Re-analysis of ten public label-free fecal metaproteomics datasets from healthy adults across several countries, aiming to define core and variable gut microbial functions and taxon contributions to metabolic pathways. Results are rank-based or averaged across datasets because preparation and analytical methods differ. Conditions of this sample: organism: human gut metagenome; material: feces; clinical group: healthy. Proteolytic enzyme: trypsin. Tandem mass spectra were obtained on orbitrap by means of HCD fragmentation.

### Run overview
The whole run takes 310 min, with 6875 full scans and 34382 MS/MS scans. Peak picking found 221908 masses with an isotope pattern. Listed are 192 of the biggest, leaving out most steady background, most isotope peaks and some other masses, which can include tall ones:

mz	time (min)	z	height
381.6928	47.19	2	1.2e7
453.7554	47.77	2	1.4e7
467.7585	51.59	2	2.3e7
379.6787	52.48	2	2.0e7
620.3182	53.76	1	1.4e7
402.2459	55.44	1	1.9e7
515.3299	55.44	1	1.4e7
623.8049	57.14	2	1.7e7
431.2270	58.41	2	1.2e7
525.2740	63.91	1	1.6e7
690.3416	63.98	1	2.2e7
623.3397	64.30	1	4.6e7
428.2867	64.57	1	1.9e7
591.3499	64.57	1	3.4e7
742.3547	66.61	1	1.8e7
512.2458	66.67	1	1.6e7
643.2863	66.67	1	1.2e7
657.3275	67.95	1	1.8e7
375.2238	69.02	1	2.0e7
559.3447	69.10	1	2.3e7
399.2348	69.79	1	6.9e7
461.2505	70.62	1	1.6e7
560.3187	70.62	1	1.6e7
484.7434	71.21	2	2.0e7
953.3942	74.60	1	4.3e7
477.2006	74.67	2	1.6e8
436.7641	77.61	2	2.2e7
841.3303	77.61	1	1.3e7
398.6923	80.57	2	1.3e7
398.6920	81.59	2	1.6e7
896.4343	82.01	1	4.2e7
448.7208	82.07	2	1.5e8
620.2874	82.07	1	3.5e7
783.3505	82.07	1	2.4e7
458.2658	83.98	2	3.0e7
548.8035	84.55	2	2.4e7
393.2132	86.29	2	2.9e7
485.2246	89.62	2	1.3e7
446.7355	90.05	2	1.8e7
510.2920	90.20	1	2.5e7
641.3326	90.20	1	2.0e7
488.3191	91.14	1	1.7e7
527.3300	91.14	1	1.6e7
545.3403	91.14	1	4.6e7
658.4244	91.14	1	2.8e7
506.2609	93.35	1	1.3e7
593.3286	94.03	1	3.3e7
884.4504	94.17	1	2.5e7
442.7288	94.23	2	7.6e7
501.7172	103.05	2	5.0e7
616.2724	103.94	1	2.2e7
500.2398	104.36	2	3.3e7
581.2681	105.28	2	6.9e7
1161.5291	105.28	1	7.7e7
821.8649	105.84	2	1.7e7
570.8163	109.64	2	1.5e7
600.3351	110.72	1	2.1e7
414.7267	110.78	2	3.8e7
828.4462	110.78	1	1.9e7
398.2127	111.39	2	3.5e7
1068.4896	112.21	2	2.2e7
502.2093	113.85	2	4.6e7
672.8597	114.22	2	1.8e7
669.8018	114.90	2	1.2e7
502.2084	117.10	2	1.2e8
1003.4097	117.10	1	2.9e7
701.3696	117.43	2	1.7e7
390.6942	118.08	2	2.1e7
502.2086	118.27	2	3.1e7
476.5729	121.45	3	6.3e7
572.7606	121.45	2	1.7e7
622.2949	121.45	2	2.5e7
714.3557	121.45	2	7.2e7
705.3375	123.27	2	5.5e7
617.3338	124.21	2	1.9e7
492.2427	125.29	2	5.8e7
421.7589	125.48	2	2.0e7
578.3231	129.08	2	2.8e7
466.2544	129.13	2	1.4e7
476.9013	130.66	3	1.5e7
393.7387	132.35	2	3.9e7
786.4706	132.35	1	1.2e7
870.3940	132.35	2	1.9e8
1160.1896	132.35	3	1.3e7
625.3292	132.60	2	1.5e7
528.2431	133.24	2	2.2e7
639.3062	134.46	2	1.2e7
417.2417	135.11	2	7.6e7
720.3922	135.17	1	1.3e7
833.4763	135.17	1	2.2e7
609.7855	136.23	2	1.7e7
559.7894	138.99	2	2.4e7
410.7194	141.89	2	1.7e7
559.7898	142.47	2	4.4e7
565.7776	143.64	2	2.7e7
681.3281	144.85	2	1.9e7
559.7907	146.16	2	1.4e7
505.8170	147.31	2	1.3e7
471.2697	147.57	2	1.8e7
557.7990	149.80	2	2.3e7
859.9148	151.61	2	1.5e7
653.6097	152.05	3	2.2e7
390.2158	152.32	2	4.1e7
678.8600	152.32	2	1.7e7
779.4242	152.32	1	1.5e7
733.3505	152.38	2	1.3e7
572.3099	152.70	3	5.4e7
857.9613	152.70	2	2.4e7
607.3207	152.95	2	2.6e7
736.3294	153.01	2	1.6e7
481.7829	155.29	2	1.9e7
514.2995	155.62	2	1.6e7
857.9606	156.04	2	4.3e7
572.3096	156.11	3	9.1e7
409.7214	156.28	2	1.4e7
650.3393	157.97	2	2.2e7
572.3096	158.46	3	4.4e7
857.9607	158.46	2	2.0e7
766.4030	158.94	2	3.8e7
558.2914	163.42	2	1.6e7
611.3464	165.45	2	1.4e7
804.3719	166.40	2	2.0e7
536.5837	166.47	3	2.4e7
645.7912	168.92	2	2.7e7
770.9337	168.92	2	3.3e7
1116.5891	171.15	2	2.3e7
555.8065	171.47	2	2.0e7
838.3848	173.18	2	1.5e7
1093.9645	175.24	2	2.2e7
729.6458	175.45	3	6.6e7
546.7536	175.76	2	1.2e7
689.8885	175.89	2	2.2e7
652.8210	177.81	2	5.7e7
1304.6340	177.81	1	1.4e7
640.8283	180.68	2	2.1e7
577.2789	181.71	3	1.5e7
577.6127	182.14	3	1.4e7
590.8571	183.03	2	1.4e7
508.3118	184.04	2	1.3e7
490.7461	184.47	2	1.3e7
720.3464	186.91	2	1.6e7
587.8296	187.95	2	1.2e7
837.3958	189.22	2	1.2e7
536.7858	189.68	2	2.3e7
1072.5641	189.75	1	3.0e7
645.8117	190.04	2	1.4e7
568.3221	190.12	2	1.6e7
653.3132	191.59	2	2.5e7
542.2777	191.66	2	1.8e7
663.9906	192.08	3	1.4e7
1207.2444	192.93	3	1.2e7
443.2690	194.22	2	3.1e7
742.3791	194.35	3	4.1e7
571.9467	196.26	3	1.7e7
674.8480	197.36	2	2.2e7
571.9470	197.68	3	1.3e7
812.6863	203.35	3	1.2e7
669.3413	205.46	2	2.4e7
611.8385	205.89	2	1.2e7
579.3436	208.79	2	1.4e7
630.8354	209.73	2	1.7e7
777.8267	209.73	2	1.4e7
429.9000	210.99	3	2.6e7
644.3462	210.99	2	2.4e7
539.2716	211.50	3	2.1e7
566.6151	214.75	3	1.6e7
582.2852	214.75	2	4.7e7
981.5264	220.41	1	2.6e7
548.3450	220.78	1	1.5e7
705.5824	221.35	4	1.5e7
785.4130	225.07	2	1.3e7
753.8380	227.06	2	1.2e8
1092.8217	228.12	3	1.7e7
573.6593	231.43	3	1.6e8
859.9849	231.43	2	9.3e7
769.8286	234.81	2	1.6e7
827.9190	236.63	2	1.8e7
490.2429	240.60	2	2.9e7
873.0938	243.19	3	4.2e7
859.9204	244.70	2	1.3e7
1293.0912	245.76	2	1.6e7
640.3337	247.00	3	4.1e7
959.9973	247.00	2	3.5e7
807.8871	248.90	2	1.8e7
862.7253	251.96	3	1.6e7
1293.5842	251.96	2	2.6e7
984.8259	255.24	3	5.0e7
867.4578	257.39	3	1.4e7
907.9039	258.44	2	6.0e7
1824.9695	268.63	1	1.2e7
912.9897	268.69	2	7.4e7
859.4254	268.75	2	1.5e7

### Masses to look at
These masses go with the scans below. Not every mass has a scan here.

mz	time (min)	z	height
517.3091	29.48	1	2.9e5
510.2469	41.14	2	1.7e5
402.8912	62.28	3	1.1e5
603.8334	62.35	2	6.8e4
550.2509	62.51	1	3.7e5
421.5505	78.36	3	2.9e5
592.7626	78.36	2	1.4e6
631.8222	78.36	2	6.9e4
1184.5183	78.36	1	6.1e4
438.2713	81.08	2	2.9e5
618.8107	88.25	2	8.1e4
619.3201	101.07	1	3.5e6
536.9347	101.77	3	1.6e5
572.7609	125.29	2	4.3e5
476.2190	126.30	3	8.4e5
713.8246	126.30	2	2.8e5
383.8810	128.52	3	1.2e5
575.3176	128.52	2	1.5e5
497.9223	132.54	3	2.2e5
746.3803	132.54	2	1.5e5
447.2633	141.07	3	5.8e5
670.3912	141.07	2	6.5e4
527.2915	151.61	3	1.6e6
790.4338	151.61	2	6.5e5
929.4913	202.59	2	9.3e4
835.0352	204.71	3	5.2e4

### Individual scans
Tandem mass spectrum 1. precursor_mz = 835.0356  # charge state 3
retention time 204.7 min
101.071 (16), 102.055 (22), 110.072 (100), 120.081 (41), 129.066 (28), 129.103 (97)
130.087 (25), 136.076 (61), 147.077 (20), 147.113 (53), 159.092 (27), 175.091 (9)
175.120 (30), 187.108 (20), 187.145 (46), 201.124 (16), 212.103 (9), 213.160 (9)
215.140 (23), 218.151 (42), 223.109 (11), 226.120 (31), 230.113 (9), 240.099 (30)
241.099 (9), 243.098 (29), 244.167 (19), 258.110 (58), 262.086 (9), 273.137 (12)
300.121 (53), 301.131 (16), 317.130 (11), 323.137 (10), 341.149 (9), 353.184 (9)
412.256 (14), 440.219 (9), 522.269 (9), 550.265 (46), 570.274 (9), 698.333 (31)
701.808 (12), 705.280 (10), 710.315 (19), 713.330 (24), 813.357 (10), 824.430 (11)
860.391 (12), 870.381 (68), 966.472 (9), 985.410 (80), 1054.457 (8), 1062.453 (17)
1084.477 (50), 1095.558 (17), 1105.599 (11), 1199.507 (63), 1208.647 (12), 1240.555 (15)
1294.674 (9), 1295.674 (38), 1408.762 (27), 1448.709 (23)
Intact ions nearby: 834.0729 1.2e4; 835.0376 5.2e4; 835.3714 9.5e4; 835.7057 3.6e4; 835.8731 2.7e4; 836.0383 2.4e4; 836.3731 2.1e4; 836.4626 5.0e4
Candidate: (fo)-VDGLHYFSDNKDVDGDQTYMR, highly likely
Labelled peaks: 101.07 imm(Q), 110.07 imm(H), 120.08 imm(F), 136.08 imm(Y), 175.12 y1, 212.10 int. QT-H2O, 230.11 int. QT, 243.10 b2, 273.14 int. HY-CO, 300.12 b3, 301.13 int. HY, 522.27 a5, 550.27 b5, 570.27 y4, 698.33 y5, 701.81 b12-NH3^2, 710.32 b12^2, 713.33 b6, 813.36 y6, 860.39 b7, 870.38 y7, 985.41 y8, 1062.45 b9, 1084.48 y9, 1199.51 y10

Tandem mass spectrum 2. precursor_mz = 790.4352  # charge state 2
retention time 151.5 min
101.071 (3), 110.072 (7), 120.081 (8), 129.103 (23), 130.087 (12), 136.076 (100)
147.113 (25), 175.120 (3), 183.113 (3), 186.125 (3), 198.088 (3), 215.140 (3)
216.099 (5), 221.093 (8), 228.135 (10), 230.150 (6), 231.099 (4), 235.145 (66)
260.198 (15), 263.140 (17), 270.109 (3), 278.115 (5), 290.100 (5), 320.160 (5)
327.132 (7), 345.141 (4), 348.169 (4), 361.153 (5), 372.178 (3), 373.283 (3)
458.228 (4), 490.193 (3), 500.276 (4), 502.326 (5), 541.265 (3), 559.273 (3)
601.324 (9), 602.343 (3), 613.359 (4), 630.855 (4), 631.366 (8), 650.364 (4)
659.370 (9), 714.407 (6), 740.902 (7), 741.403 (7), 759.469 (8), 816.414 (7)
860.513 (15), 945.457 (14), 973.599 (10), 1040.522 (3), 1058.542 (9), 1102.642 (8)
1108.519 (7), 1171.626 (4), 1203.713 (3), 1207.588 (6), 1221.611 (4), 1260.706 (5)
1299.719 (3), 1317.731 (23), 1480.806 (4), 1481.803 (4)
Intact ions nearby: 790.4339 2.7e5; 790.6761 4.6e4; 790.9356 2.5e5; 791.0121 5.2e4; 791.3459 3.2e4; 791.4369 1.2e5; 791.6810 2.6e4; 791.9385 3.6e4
Candidate: VYGGTELTKEEILK, almost certain
Labelled peaks: 129.10 y1-H2O, 130.09 y1-NH3, 136.08 imm(Y), 147.11 y1, 198.09 int. GGT-H2O, 215.14 int. LT, 216.10 int. GGT, 221.09 int. YG, 230.15 int. TK, 231.10 int. TE, 235.15 a2, 260.20 y2, 263.14 b2, 278.12 int. YGG, 320.16 b3, 345.14 int. GGTE, 372.18 int. EEI, 373.28 y3, 500.28 int. KEEI, 502.33 y4, 602.34 y10^2, 613.36 y5-H2O, 630.86 y11^2, 631.37 y5, 650.36 y12-H2O^2, 659.37 y12^2, 740.90 y13^2, 741.40 y13^2 M+1, 759.47 y6, 860.51 y7, 973.60 y8, 1102.64 y9, 1207.59 b11, 1260.71 y11, 1299.72 y12-H2O, 1317.73 y12, 1480.81 y13, 1481.80 y13 M+1

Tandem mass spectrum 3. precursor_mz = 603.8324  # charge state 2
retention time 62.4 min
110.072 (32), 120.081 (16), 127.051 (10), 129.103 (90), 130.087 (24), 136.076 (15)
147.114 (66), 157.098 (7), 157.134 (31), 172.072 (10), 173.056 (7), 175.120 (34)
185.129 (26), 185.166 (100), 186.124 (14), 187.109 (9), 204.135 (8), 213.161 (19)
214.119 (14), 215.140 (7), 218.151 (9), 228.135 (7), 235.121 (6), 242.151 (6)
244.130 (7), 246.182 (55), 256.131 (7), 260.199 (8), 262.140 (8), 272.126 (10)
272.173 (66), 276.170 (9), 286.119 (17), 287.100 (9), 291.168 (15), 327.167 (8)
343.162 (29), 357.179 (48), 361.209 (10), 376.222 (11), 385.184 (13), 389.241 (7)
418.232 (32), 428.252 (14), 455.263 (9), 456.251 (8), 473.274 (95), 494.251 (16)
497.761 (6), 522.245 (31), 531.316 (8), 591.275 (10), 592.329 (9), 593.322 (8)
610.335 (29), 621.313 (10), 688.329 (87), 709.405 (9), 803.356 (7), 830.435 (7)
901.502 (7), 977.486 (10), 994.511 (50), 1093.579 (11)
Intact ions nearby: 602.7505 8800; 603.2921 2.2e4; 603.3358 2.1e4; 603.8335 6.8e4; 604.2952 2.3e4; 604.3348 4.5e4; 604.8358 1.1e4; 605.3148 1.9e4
Candidate: IVGNNVHPGTAK, almost certain
Labelled peaks: 110.07 imm(H), 129.10 y1-H2O, 130.09 y1-NH3, 147.11 y1, 185.17 a2, 213.16 b2, 218.15 y2, 256.13 int. PGT, 286.12 int. GNN, 327.17 int. PGTA, 376.22 y4, 385.18 int. VGNN, 455.26 y5-H2O, 456.25 y5-NH3, 473.27 y5, 497.76 y10^2, 592.33 y6-H2O, 610.34 y6, 709.41 y7, 977.49 y10-NH3, 994.51 y10, 1093.58 y11

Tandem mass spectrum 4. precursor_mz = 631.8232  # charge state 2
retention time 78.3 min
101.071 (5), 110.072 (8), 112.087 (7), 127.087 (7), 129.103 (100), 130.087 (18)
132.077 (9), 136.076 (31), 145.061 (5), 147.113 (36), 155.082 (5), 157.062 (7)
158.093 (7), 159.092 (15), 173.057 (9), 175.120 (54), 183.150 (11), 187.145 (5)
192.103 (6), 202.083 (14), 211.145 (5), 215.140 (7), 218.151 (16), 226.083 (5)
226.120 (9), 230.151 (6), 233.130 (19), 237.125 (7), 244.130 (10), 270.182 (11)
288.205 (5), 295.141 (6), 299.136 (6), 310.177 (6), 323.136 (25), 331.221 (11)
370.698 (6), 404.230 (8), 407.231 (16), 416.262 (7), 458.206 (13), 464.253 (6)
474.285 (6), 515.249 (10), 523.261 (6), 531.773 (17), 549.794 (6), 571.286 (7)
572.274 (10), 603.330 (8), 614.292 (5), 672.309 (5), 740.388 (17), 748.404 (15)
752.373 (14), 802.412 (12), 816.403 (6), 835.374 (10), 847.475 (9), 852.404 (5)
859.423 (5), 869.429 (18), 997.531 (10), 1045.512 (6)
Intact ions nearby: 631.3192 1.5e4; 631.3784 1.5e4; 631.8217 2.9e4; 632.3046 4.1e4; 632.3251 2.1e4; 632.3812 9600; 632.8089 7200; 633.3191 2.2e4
Candidate: YTKEHEWIR with an M+1 precursor, almost certain
Labelled peaks: 110.07 imm(H), 112.09 imm(R-NH3), 136.08 imm(Y), 158.09 y1-NH3, 159.09 imm(W), 175.12 y1, 237.13 a2, 288.21 y2, 370.70 y5^2, 474.29 y3, 549.79 y8^2, 603.33 y4, 740.39 y5, 852.40 y6-NH3, 869.43 y6, 997.53 y7

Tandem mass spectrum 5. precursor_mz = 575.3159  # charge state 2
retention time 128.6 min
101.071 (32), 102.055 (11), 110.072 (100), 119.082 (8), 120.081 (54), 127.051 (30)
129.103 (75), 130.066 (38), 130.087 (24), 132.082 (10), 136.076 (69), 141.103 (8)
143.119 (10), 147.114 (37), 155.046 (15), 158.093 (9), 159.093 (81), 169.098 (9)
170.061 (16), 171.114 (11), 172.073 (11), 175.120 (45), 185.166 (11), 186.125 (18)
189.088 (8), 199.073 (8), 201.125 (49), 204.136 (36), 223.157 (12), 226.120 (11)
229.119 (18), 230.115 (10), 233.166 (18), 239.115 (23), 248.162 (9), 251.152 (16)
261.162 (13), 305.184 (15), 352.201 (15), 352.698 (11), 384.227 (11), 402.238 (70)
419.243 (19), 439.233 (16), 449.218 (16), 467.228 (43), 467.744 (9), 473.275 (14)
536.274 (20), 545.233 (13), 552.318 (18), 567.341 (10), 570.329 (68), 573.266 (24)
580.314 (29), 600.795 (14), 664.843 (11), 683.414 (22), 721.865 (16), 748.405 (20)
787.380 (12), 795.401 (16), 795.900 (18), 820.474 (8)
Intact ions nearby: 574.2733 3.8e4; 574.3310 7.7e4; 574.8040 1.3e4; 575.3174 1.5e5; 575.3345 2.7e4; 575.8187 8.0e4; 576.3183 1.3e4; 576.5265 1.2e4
Candidate: DLTHLPAPTGK, almost certain
Labelled peaks: 110.07 imm(H), 129.10 y1-H2O, 130.09 y1-NH3, 147.11 y1, 186.13 y2-H2O, 201.13 a2, 204.14 y2, 229.12 b2, 305.18 y3, 352.20 int. LTH, 384.23 y4-H2O, 402.24 y4, 419.24 int. HLPA, 439.23 a4, 449.22 b4-H2O, 467.23 b4, 473.28 y5, 552.32 y6-H2O, 570.33 y6, 580.31 b5, 683.41 y7, 748.41 b7, 820.47 y8

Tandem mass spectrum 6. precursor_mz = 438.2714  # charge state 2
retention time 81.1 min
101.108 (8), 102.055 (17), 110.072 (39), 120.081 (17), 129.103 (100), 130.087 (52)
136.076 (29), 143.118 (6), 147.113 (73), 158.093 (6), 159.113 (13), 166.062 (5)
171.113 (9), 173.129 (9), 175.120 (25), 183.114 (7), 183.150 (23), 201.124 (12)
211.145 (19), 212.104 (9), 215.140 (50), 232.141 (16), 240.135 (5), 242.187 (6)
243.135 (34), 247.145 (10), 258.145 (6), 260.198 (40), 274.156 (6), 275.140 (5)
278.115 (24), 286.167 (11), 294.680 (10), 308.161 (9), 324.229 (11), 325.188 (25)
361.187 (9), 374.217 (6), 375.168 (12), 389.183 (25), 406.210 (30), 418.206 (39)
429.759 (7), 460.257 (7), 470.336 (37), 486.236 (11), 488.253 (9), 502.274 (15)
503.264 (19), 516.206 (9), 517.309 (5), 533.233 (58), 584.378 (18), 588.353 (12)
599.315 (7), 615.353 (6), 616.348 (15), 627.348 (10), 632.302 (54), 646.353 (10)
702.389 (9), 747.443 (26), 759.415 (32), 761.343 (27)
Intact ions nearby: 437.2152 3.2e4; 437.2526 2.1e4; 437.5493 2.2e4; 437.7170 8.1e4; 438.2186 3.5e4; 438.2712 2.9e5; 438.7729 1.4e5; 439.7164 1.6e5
Candidate: KYNPILK, almost certain
Labelled peaks: 101.11 a1, 129.10 y1-H2O, 130.09 y1-NH3, 136.08 imm(Y), 147.11 y1, 242.19 y2-H2O, 260.20 y2, 274.16 b2-H2O, 275.14 b2-NH3, 324.23 int. PIL, 325.19 int. NPI, 375.17 int. YNP, 389.18 b3-NH3, 406.21 b3, 429.76 parent-NH3^2, 470.34 y4, 486.24 b4-NH3, 488.25 int. YNPI, 503.26 b4, 584.38 y5, 588.35 a5, 616.35 b5, 747.44 y6

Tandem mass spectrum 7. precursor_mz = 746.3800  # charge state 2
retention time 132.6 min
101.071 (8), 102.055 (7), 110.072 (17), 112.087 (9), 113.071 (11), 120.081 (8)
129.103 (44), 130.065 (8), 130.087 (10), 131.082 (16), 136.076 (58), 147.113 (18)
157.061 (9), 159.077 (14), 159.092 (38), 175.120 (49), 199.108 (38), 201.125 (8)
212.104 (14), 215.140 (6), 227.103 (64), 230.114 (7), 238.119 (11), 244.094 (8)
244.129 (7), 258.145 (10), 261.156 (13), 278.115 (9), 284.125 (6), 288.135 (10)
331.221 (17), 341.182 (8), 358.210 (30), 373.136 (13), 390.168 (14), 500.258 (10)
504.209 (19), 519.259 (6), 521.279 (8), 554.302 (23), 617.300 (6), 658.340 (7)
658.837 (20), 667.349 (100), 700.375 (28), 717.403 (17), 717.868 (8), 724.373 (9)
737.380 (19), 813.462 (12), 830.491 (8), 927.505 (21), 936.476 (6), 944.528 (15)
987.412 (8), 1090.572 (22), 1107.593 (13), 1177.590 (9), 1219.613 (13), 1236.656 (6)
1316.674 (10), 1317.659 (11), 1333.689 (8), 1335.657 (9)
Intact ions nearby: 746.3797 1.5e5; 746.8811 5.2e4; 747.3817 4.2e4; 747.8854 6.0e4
Candidate: GTPEYNISLGERR, almost certain
Labelled peaks: 102.06 imm(E), 112.09 imm(R-NH3), 131.08 a2, 136.08 imm(Y), 159.08 b2, 175.12 y1, 199.11 int. TP, 201.13 int. IS, 227.10 int. PE, 238.12 b3-H2O, 258.15 int. SLG, 278.12 int. YN, 331.22 y2, 390.17 int. PEY, 500.26 y4-NH3, 504.21 int. PEYN, 554.30 y9^2, 617.30 int. PEYNI, 658.34 y11-H2O^2, 658.84 y11-NH3^2, 667.35 y11^2, 700.38 y6-NH3, 717.40 y6, 717.87 y12^2, 737.38 parent-H2O^2, 813.46 y7-NH3, 830.49 y7, 927.51 y8-NH3, 944.53 y8, 1090.57 y9-NH3, 1107.59 y9, 1219.61 y10-NH3, 1316.67 y11-NH3, 1317.66 b12, 1333.69 y11

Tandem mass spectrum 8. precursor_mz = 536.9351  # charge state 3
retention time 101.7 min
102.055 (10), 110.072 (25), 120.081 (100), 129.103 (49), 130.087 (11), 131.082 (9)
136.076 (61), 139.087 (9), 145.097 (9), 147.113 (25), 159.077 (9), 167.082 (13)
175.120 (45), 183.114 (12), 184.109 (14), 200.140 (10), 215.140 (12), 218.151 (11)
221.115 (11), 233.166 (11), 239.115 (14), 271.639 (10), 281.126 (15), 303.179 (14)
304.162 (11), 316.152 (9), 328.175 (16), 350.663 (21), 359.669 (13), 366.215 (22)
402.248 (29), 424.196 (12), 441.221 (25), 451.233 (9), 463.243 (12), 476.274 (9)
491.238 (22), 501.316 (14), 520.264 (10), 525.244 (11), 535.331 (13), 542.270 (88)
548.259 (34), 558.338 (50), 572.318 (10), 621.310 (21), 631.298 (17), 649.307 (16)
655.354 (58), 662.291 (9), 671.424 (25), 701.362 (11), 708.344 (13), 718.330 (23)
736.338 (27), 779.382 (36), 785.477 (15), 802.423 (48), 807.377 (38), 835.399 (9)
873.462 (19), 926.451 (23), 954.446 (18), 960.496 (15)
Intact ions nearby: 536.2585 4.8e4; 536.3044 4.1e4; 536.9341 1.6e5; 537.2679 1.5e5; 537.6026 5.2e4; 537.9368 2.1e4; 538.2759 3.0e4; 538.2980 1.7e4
Candidate: RGGGYGTSAFITHER, almost certain
Labelled peaks: 102.06 imm(E), 110.07 imm(H), 120.08 imm(F), 131.08 int. GT-CO, 136.08 imm(Y), 159.08 int. GT, 175.12 y1, 215.14 int. IT, 221.12 y3^2, 239.12 int. TH, 271.64 y4^2, 304.16 y2, 316.15 b7-H2O^2, 328.18 b4, 359.67 b8-H2O^2, 424.20 y3-NH3, 441.22 y3, 463.24 a5, 491.24 b5, 520.26 a6, 525.24 y4-NH3, 542.27 y4, 548.26 b6, 621.31 a7, 631.30 b7-H2O, 649.31 b7, 655.35 y5, 708.34 a8, 718.33 b8-H2O, 736.34 b8, 779.38 a9, 802.42 y6, 807.38 b9, 873.46 y7, 926.45 a10, 954.45 b10, 960.50 y8

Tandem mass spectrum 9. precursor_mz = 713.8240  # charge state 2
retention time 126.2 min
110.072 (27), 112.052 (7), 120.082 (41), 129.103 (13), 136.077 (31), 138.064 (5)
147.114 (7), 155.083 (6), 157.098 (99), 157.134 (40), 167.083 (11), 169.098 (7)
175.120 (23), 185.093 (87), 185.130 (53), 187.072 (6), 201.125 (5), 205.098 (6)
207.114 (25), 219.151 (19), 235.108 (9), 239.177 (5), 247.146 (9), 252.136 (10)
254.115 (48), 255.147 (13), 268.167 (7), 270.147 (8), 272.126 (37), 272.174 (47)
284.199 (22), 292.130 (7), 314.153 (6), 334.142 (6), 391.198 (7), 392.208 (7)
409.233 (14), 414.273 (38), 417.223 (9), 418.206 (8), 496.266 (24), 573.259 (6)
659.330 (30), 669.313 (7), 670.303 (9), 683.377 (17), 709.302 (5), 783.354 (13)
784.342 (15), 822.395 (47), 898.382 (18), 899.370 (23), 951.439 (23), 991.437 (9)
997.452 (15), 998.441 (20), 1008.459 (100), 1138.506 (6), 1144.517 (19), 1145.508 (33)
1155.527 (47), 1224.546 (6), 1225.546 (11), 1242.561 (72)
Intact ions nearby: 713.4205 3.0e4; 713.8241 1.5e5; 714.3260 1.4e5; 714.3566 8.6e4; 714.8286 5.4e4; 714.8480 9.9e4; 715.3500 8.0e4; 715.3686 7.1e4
Candidate: SPSFGEYYSHPR, almost certain
Labelled peaks: 110.07 imm(H), 120.08 imm(F), 136.08 imm(Y), 157.10 a2, 167.08 b2-H2O, 175.12 y1, 185.09 b2, 187.07 int. GE, 205.10 int. FG, 207.11 int. SF-CO, 235.11 int. SF, 254.12 b3-H2O, 255.15 y2-NH3, 272.13 b3, 272.17 y2, 292.13 int. SFG, 334.14 int. FGE, 392.21 y3-NH3, 409.23 y3, 496.27 y4, 659.33 y5, 822.40 y6, 951.44 y7, 991.44 y8-NH3, 1008.46 y8, 1138.51 y9-NH3, 1155.53 y9, 1224.55 y10-H2O, 1225.55 y10-NH3, 1242.56 y10
Probably co-isolated: ALVFVDNHDNQR [z=2] - 185.13 b2, 284.20 b3, 417.22 y3, 669.31 y5, 783.35 y6, 898.38 y7, 997.45 y8, 1144.52 y9

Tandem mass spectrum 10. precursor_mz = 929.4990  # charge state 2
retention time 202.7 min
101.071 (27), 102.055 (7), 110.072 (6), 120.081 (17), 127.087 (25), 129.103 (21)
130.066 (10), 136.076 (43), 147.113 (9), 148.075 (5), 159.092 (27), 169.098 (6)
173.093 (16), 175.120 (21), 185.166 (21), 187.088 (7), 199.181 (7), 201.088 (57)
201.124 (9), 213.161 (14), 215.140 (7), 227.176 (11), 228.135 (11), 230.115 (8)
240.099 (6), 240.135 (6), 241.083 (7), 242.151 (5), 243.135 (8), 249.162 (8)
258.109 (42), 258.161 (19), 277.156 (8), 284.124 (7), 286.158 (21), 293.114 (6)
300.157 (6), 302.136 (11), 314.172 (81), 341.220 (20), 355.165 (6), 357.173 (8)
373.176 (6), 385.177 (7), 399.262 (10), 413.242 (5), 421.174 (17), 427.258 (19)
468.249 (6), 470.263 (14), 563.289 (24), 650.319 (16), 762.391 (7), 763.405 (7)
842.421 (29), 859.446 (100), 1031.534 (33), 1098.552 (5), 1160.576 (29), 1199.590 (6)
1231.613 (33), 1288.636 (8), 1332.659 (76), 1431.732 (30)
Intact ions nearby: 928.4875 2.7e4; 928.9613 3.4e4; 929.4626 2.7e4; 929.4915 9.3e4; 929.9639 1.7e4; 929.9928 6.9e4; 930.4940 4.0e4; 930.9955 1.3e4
Candidate: AELLVTAETAPPNFTQR, highly likely
Labelled peaks: 101.07 imm(Q), 102.06 imm(E), 120.08 imm(F), 169.10 int. AP, 173.09 a2, 175.12 y1, 185.17 int. LV-CO, 199.18 int. LL-CO, 201.09 b2, 201.12 int. VT, 213.16 int. LV, 215.14 int. EL-CO, 227.18 int. LL, 230.12 int. TQ, 243.14 int. EL, 284.12 int. TAE-H2O, 302.14 int. TAE, 314.17 b3, 373.18 int. AETA, 399.26 a4, 427.26 b4, 762.39 y6, 842.42 y7-NH3, 859.45 y7, 1031.53 y9, 1160.58 y10, 1231.61 y11, 1332.66 y12, 1431.73 y13

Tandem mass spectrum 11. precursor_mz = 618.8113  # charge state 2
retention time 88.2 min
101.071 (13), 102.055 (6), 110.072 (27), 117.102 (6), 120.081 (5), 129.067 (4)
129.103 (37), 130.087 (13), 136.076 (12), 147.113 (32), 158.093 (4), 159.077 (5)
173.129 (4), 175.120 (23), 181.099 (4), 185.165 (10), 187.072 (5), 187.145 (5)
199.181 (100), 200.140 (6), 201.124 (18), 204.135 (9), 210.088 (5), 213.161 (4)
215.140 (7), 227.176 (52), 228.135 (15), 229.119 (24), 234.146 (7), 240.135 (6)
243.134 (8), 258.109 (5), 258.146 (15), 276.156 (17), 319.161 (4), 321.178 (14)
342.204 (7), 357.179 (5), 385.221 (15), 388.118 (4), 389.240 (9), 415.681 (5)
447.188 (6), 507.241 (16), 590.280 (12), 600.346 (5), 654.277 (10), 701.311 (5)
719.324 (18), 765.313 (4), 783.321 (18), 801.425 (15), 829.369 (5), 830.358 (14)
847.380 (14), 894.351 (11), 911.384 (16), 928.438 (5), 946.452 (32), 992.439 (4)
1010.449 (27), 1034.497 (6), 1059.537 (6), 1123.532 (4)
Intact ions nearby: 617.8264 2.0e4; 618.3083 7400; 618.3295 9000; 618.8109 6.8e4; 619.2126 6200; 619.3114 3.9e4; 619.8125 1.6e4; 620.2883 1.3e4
Candidate: IIVQEM(ox)GESSK, almost certain
Labelled peaks: 101.07 imm(Q), 102.06 imm(E), 129.10 y1-H2O, 130.09 y1-NH3, 147.11 y1, 159.08 int. GE-CO, 185.17 int. IV-CO, 187.07 int. GE, 199.18 a2, 200.14 int. VQ-CO, 213.16 int. IV, 227.18 b2, 228.14 int. VQ, 234.15 y2, 258.11 int. QE, 321.18 y3, 357.18 int. VQE, 447.19 y8-H2O^2, 507.24 y5, 590.28 y6-CH4SO, 654.28 y6, 719.32 y7-CH4SO, 765.31 y7-H2O, 783.32 y7, 847.38 y8-CH4SO, 894.35 y8-NH3, 911.38 y8, 946.45 y9-CH4SO, 992.44 y9-H2O, 1010.45 y9, 1059.54 y10-CH4SO, 1123.53 y10

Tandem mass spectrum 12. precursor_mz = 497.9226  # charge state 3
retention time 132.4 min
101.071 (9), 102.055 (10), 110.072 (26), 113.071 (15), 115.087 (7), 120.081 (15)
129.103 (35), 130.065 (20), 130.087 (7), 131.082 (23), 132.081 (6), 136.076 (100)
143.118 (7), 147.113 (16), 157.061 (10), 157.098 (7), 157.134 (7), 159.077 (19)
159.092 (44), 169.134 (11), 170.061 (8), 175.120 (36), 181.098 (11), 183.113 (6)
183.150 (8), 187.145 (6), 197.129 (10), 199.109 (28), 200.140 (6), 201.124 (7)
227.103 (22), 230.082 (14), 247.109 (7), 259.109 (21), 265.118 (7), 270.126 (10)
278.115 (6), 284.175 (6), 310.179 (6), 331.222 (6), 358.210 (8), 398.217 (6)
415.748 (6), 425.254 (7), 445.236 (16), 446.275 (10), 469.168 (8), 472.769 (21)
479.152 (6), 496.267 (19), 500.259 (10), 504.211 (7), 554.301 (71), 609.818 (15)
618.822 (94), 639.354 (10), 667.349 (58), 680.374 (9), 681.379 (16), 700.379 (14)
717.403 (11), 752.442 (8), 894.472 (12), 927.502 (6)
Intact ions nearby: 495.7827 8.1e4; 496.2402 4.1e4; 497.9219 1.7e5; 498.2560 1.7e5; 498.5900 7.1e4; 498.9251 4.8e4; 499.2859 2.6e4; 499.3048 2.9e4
The same neutral mass as scan 7, in a different charge state and at about the same time. Shared peaks include that scan's b2, y1, y2, y6, y9^2 and y11^2.
Candidate: GTPEYNISLGERR, almost certain
Labelled peaks: 102.06 imm(E), 131.08 a2, 136.08 imm(Y), 159.08 b2, 175.12 y1, 181.10 int. TP-H2O, 183.11 int. IS-H2O, 199.11 int. TP, 201.12 int. IS, 227.10 int. PE, 278.12 int. YN, 331.22 y2, 415.75 y7^2, 445.24 y11^3, 472.77 y8^2, 500.26 y4-NH3, 504.21 int. PEYN, 554.30 y9^2, 609.82 y10-H2O^2, 618.82 y10^2, 667.35 y11^2, 700.38 y6-NH3, 717.40 y6, 927.50 y8-NH3

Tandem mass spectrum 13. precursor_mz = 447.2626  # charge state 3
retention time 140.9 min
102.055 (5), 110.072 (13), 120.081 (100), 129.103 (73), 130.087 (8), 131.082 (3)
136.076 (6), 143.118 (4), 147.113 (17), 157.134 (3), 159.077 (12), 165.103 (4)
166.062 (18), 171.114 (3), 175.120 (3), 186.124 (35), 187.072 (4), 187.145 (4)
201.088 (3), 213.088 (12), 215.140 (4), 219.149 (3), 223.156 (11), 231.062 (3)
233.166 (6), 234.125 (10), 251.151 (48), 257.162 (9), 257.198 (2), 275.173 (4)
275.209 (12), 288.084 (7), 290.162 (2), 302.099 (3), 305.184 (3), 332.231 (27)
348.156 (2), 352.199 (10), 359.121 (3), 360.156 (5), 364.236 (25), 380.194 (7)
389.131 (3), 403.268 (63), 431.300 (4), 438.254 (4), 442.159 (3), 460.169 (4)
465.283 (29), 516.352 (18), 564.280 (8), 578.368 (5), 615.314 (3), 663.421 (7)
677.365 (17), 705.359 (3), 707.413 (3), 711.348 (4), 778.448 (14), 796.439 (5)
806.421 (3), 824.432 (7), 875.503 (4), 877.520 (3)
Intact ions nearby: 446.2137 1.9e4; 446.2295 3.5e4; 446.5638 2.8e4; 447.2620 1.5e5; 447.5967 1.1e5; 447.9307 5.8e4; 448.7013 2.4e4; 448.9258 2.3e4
Candidate: IHLTPDFIAGKK, almost certain
Labelled peaks: 110.07 imm(H), 120.08 imm(F), 129.10 y1-H2O, 130.09 y1-NH3, 147.11 y1, 186.12 int. GK, 187.15 int. LT-CO, 213.09 int. PD, 215.14 int. LT, 223.16 a2, 251.15 b2, 257.16 int. AGK, 257.20 y2-H2O, 275.21 y2, 332.23 y3, 352.20 int. HLT, 360.16 int. PDF, 364.24 b3, 403.27 y4, 438.25 y8^2, 465.28 b4, 516.35 y5, 663.42 y6, 677.37 b6, 778.45 y7, 796.44 a7, 806.42 b7-H2O, 824.43 b7, 875.50 y8

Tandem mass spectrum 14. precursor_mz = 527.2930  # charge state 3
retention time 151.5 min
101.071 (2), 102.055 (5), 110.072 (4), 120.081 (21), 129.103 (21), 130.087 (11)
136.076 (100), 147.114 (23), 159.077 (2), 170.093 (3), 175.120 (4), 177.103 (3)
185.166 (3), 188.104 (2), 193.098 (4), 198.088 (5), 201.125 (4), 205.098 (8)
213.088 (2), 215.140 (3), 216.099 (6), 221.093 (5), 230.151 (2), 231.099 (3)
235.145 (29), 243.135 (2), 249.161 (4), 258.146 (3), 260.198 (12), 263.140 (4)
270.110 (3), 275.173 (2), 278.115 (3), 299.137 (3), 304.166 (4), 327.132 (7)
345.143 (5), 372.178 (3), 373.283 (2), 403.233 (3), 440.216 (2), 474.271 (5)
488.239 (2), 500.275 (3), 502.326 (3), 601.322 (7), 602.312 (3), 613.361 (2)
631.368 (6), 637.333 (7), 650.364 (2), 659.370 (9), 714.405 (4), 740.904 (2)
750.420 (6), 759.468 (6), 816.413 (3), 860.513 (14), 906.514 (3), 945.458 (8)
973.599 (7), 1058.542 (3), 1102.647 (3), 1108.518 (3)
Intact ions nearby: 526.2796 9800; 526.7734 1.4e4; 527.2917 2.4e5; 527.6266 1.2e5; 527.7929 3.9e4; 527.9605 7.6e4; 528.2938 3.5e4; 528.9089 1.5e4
The same neutral mass as scan 2, in a different charge state and at about the same time. Shared peaks include that scan's y4, y5, y6, y7, y8, y9, y12^2 and y13^2.
Candidate: VYGGTELTKEEILK, almost certain
Labelled peaks: 102.06 imm(E), 129.10 y1-H2O, 130.09 y1-NH3, 136.08 imm(Y), 147.11 y1, 159.08 int. GT, 193.10 int. YG-CO, 198.09 int. GGT-H2O, 213.09 int. TE-H2O, 215.14 int. LT, 216.10 int. GGT, 221.09 int. YG, 230.15 int. TK, 231.10 int. TE, 235.15 a2, 243.14 int. EL, 258.15 int. KE, 260.20 y2, 263.14 b2, 278.12 int. YGG, 345.14 int. GGTE, 372.18 int. EEI, 373.28 y3, 488.24 int. TKEE, 500.28 int. KEEI, 502.33 y4, 613.36 y5-H2O, 631.37 y5, 650.36 y12-H2O^2, 659.37 y12^2, 740.90 y13^2, 759.47 y6, 860.51 y7, 973.60 y8, 1102.65 y9

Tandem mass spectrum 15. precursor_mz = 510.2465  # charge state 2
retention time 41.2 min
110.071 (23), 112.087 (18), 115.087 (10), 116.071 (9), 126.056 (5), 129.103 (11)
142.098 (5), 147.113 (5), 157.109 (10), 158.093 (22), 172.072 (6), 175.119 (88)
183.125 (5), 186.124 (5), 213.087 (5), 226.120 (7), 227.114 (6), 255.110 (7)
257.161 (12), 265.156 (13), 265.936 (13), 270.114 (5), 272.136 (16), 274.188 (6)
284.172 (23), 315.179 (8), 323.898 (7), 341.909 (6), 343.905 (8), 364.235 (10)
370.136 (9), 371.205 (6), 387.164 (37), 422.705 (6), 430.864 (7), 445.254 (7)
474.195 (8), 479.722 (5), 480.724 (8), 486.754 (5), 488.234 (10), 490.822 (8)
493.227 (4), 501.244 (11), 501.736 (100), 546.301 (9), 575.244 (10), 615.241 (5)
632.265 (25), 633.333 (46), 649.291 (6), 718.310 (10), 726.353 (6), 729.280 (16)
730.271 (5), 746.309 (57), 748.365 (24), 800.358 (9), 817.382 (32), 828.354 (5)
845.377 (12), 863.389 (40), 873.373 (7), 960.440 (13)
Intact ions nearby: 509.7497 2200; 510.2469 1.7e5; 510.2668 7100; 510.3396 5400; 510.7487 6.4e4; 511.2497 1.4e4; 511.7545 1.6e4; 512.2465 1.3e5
Candidate: RDDSTGNVR, almost certain
Labelled peaks: 112.09 imm(R-NH3), 157.11 y1-H2O, 158.09 y1-NH3, 172.07 int. GN, 175.12 y1, 255.11 b2-NH3, 257.16 y2-NH3, 272.14 b2, 274.19 y2, 370.14 b3-NH3, 371.21 y3-NH3, 387.16 b3, 445.25 y4, 474.20 b4, 501.24 parent-H2O^2, 501.74 parent-NH3^2, 546.30 y5, 575.24 b5, 615.24 b6-NH3, 632.27 b6, 633.33 y6, 718.31 a7, 729.28 b7-NH3, 746.31 b7, 748.37 y7, 817.38 a8, 828.35 b8-NH3, 845.38 b8, 863.39 y8

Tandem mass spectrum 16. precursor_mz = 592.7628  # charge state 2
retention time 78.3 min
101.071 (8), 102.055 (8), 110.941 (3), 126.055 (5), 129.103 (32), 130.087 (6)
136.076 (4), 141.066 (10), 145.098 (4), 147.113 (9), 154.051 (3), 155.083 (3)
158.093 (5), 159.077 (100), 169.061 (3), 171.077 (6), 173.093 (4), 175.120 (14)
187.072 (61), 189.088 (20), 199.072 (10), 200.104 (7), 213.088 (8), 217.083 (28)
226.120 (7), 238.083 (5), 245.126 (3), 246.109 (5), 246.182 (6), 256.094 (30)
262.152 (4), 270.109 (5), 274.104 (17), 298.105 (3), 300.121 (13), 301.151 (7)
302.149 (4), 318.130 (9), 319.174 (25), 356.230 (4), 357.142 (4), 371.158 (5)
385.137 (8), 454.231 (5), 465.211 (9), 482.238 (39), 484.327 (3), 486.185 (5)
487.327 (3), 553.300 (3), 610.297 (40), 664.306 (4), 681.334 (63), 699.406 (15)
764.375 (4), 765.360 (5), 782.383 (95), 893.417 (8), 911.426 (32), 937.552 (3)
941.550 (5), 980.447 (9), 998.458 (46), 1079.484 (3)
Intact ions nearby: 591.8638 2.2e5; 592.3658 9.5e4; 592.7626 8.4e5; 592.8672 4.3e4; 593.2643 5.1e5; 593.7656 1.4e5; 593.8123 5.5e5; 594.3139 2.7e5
Candidate: DASETAQYGSR, almost certain
Labelled peaks: 101.07 imm(Q), 102.06 imm(E), 136.08 imm(Y), 145.10 int. TA-CO, 155.08 int. TA-H2O, 158.09 y1-NH3, 159.08 a2, 169.06 b2-H2O, 173.09 int. TA, 175.12 y1, 187.07 b2, 189.09 int. SE-CO, 199.07 int. SE-H2O, 200.10 int. AQ, 217.08 int. SE, 245.13 y2-NH3, 246.11 a3, 256.09 b3-H2O, 262.15 y2, 274.10 b3, 300.12 int. SET-H2O, 301.15 int. TAQ, 302.15 y3-NH3, 318.13 int. SET, 319.17 y3, 385.14 b4-H2O, 465.21 y4-NH3, 482.24 y4, 486.19 b5-H2O, 610.30 y5, 664.31 y6-NH3, 681.33 y6, 764.38 y7-H2O, 765.36 y7-NH3, 782.38 y7, 893.42 y8-H2O, 911.43 y8, 980.45 y9-H2O, 998.46 y9
Probably co-isolated: KLNKPDLQVK [z=2] - 147.11 y1, 246.18 y2, 356.23 b3, 484.33 b4, 487.33 y4, 699.41 y6, 937.55 b8, 941.55 y8

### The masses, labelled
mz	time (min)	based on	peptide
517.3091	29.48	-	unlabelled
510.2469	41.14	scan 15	RDDSTGNVR
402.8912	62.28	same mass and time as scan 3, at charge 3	IVGNNVHPGTAK
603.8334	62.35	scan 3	IVGNNVHPGTAK
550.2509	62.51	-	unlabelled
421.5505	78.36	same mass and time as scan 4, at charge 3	YTKEHEWIR with an M+1 precursor
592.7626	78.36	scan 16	DASETAQYGSR
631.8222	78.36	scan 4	YTKEHEWIR with an M+1 precursor
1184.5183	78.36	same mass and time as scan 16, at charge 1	DASETAQYGSR
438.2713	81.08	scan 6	KYNPILK
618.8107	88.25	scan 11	IIVQEM(ox)GESSK
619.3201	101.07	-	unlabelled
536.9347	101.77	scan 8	RGGGYGTSAFITHER
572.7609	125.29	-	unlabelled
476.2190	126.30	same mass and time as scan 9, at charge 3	SPSFGEYYSHPR
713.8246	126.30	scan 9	SPSFGEYYSHPR
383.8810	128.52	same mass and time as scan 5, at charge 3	DLTHLPAPTGK
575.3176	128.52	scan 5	DLTHLPAPTGK
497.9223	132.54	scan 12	GTPEYNISLGERR
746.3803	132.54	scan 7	GTPEYNISLGERR
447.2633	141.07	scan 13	IHLTPDFIAGKK
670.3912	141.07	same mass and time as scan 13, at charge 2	IHLTPDFIAGKK
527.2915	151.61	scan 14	VYGGTELTKEEILK
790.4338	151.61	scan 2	VYGGTELTKEEILK
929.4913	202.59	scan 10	AELLVTAETAPPNFTQR
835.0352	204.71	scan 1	(fo)-VDGLHYFSDNKDVDGDQTYMR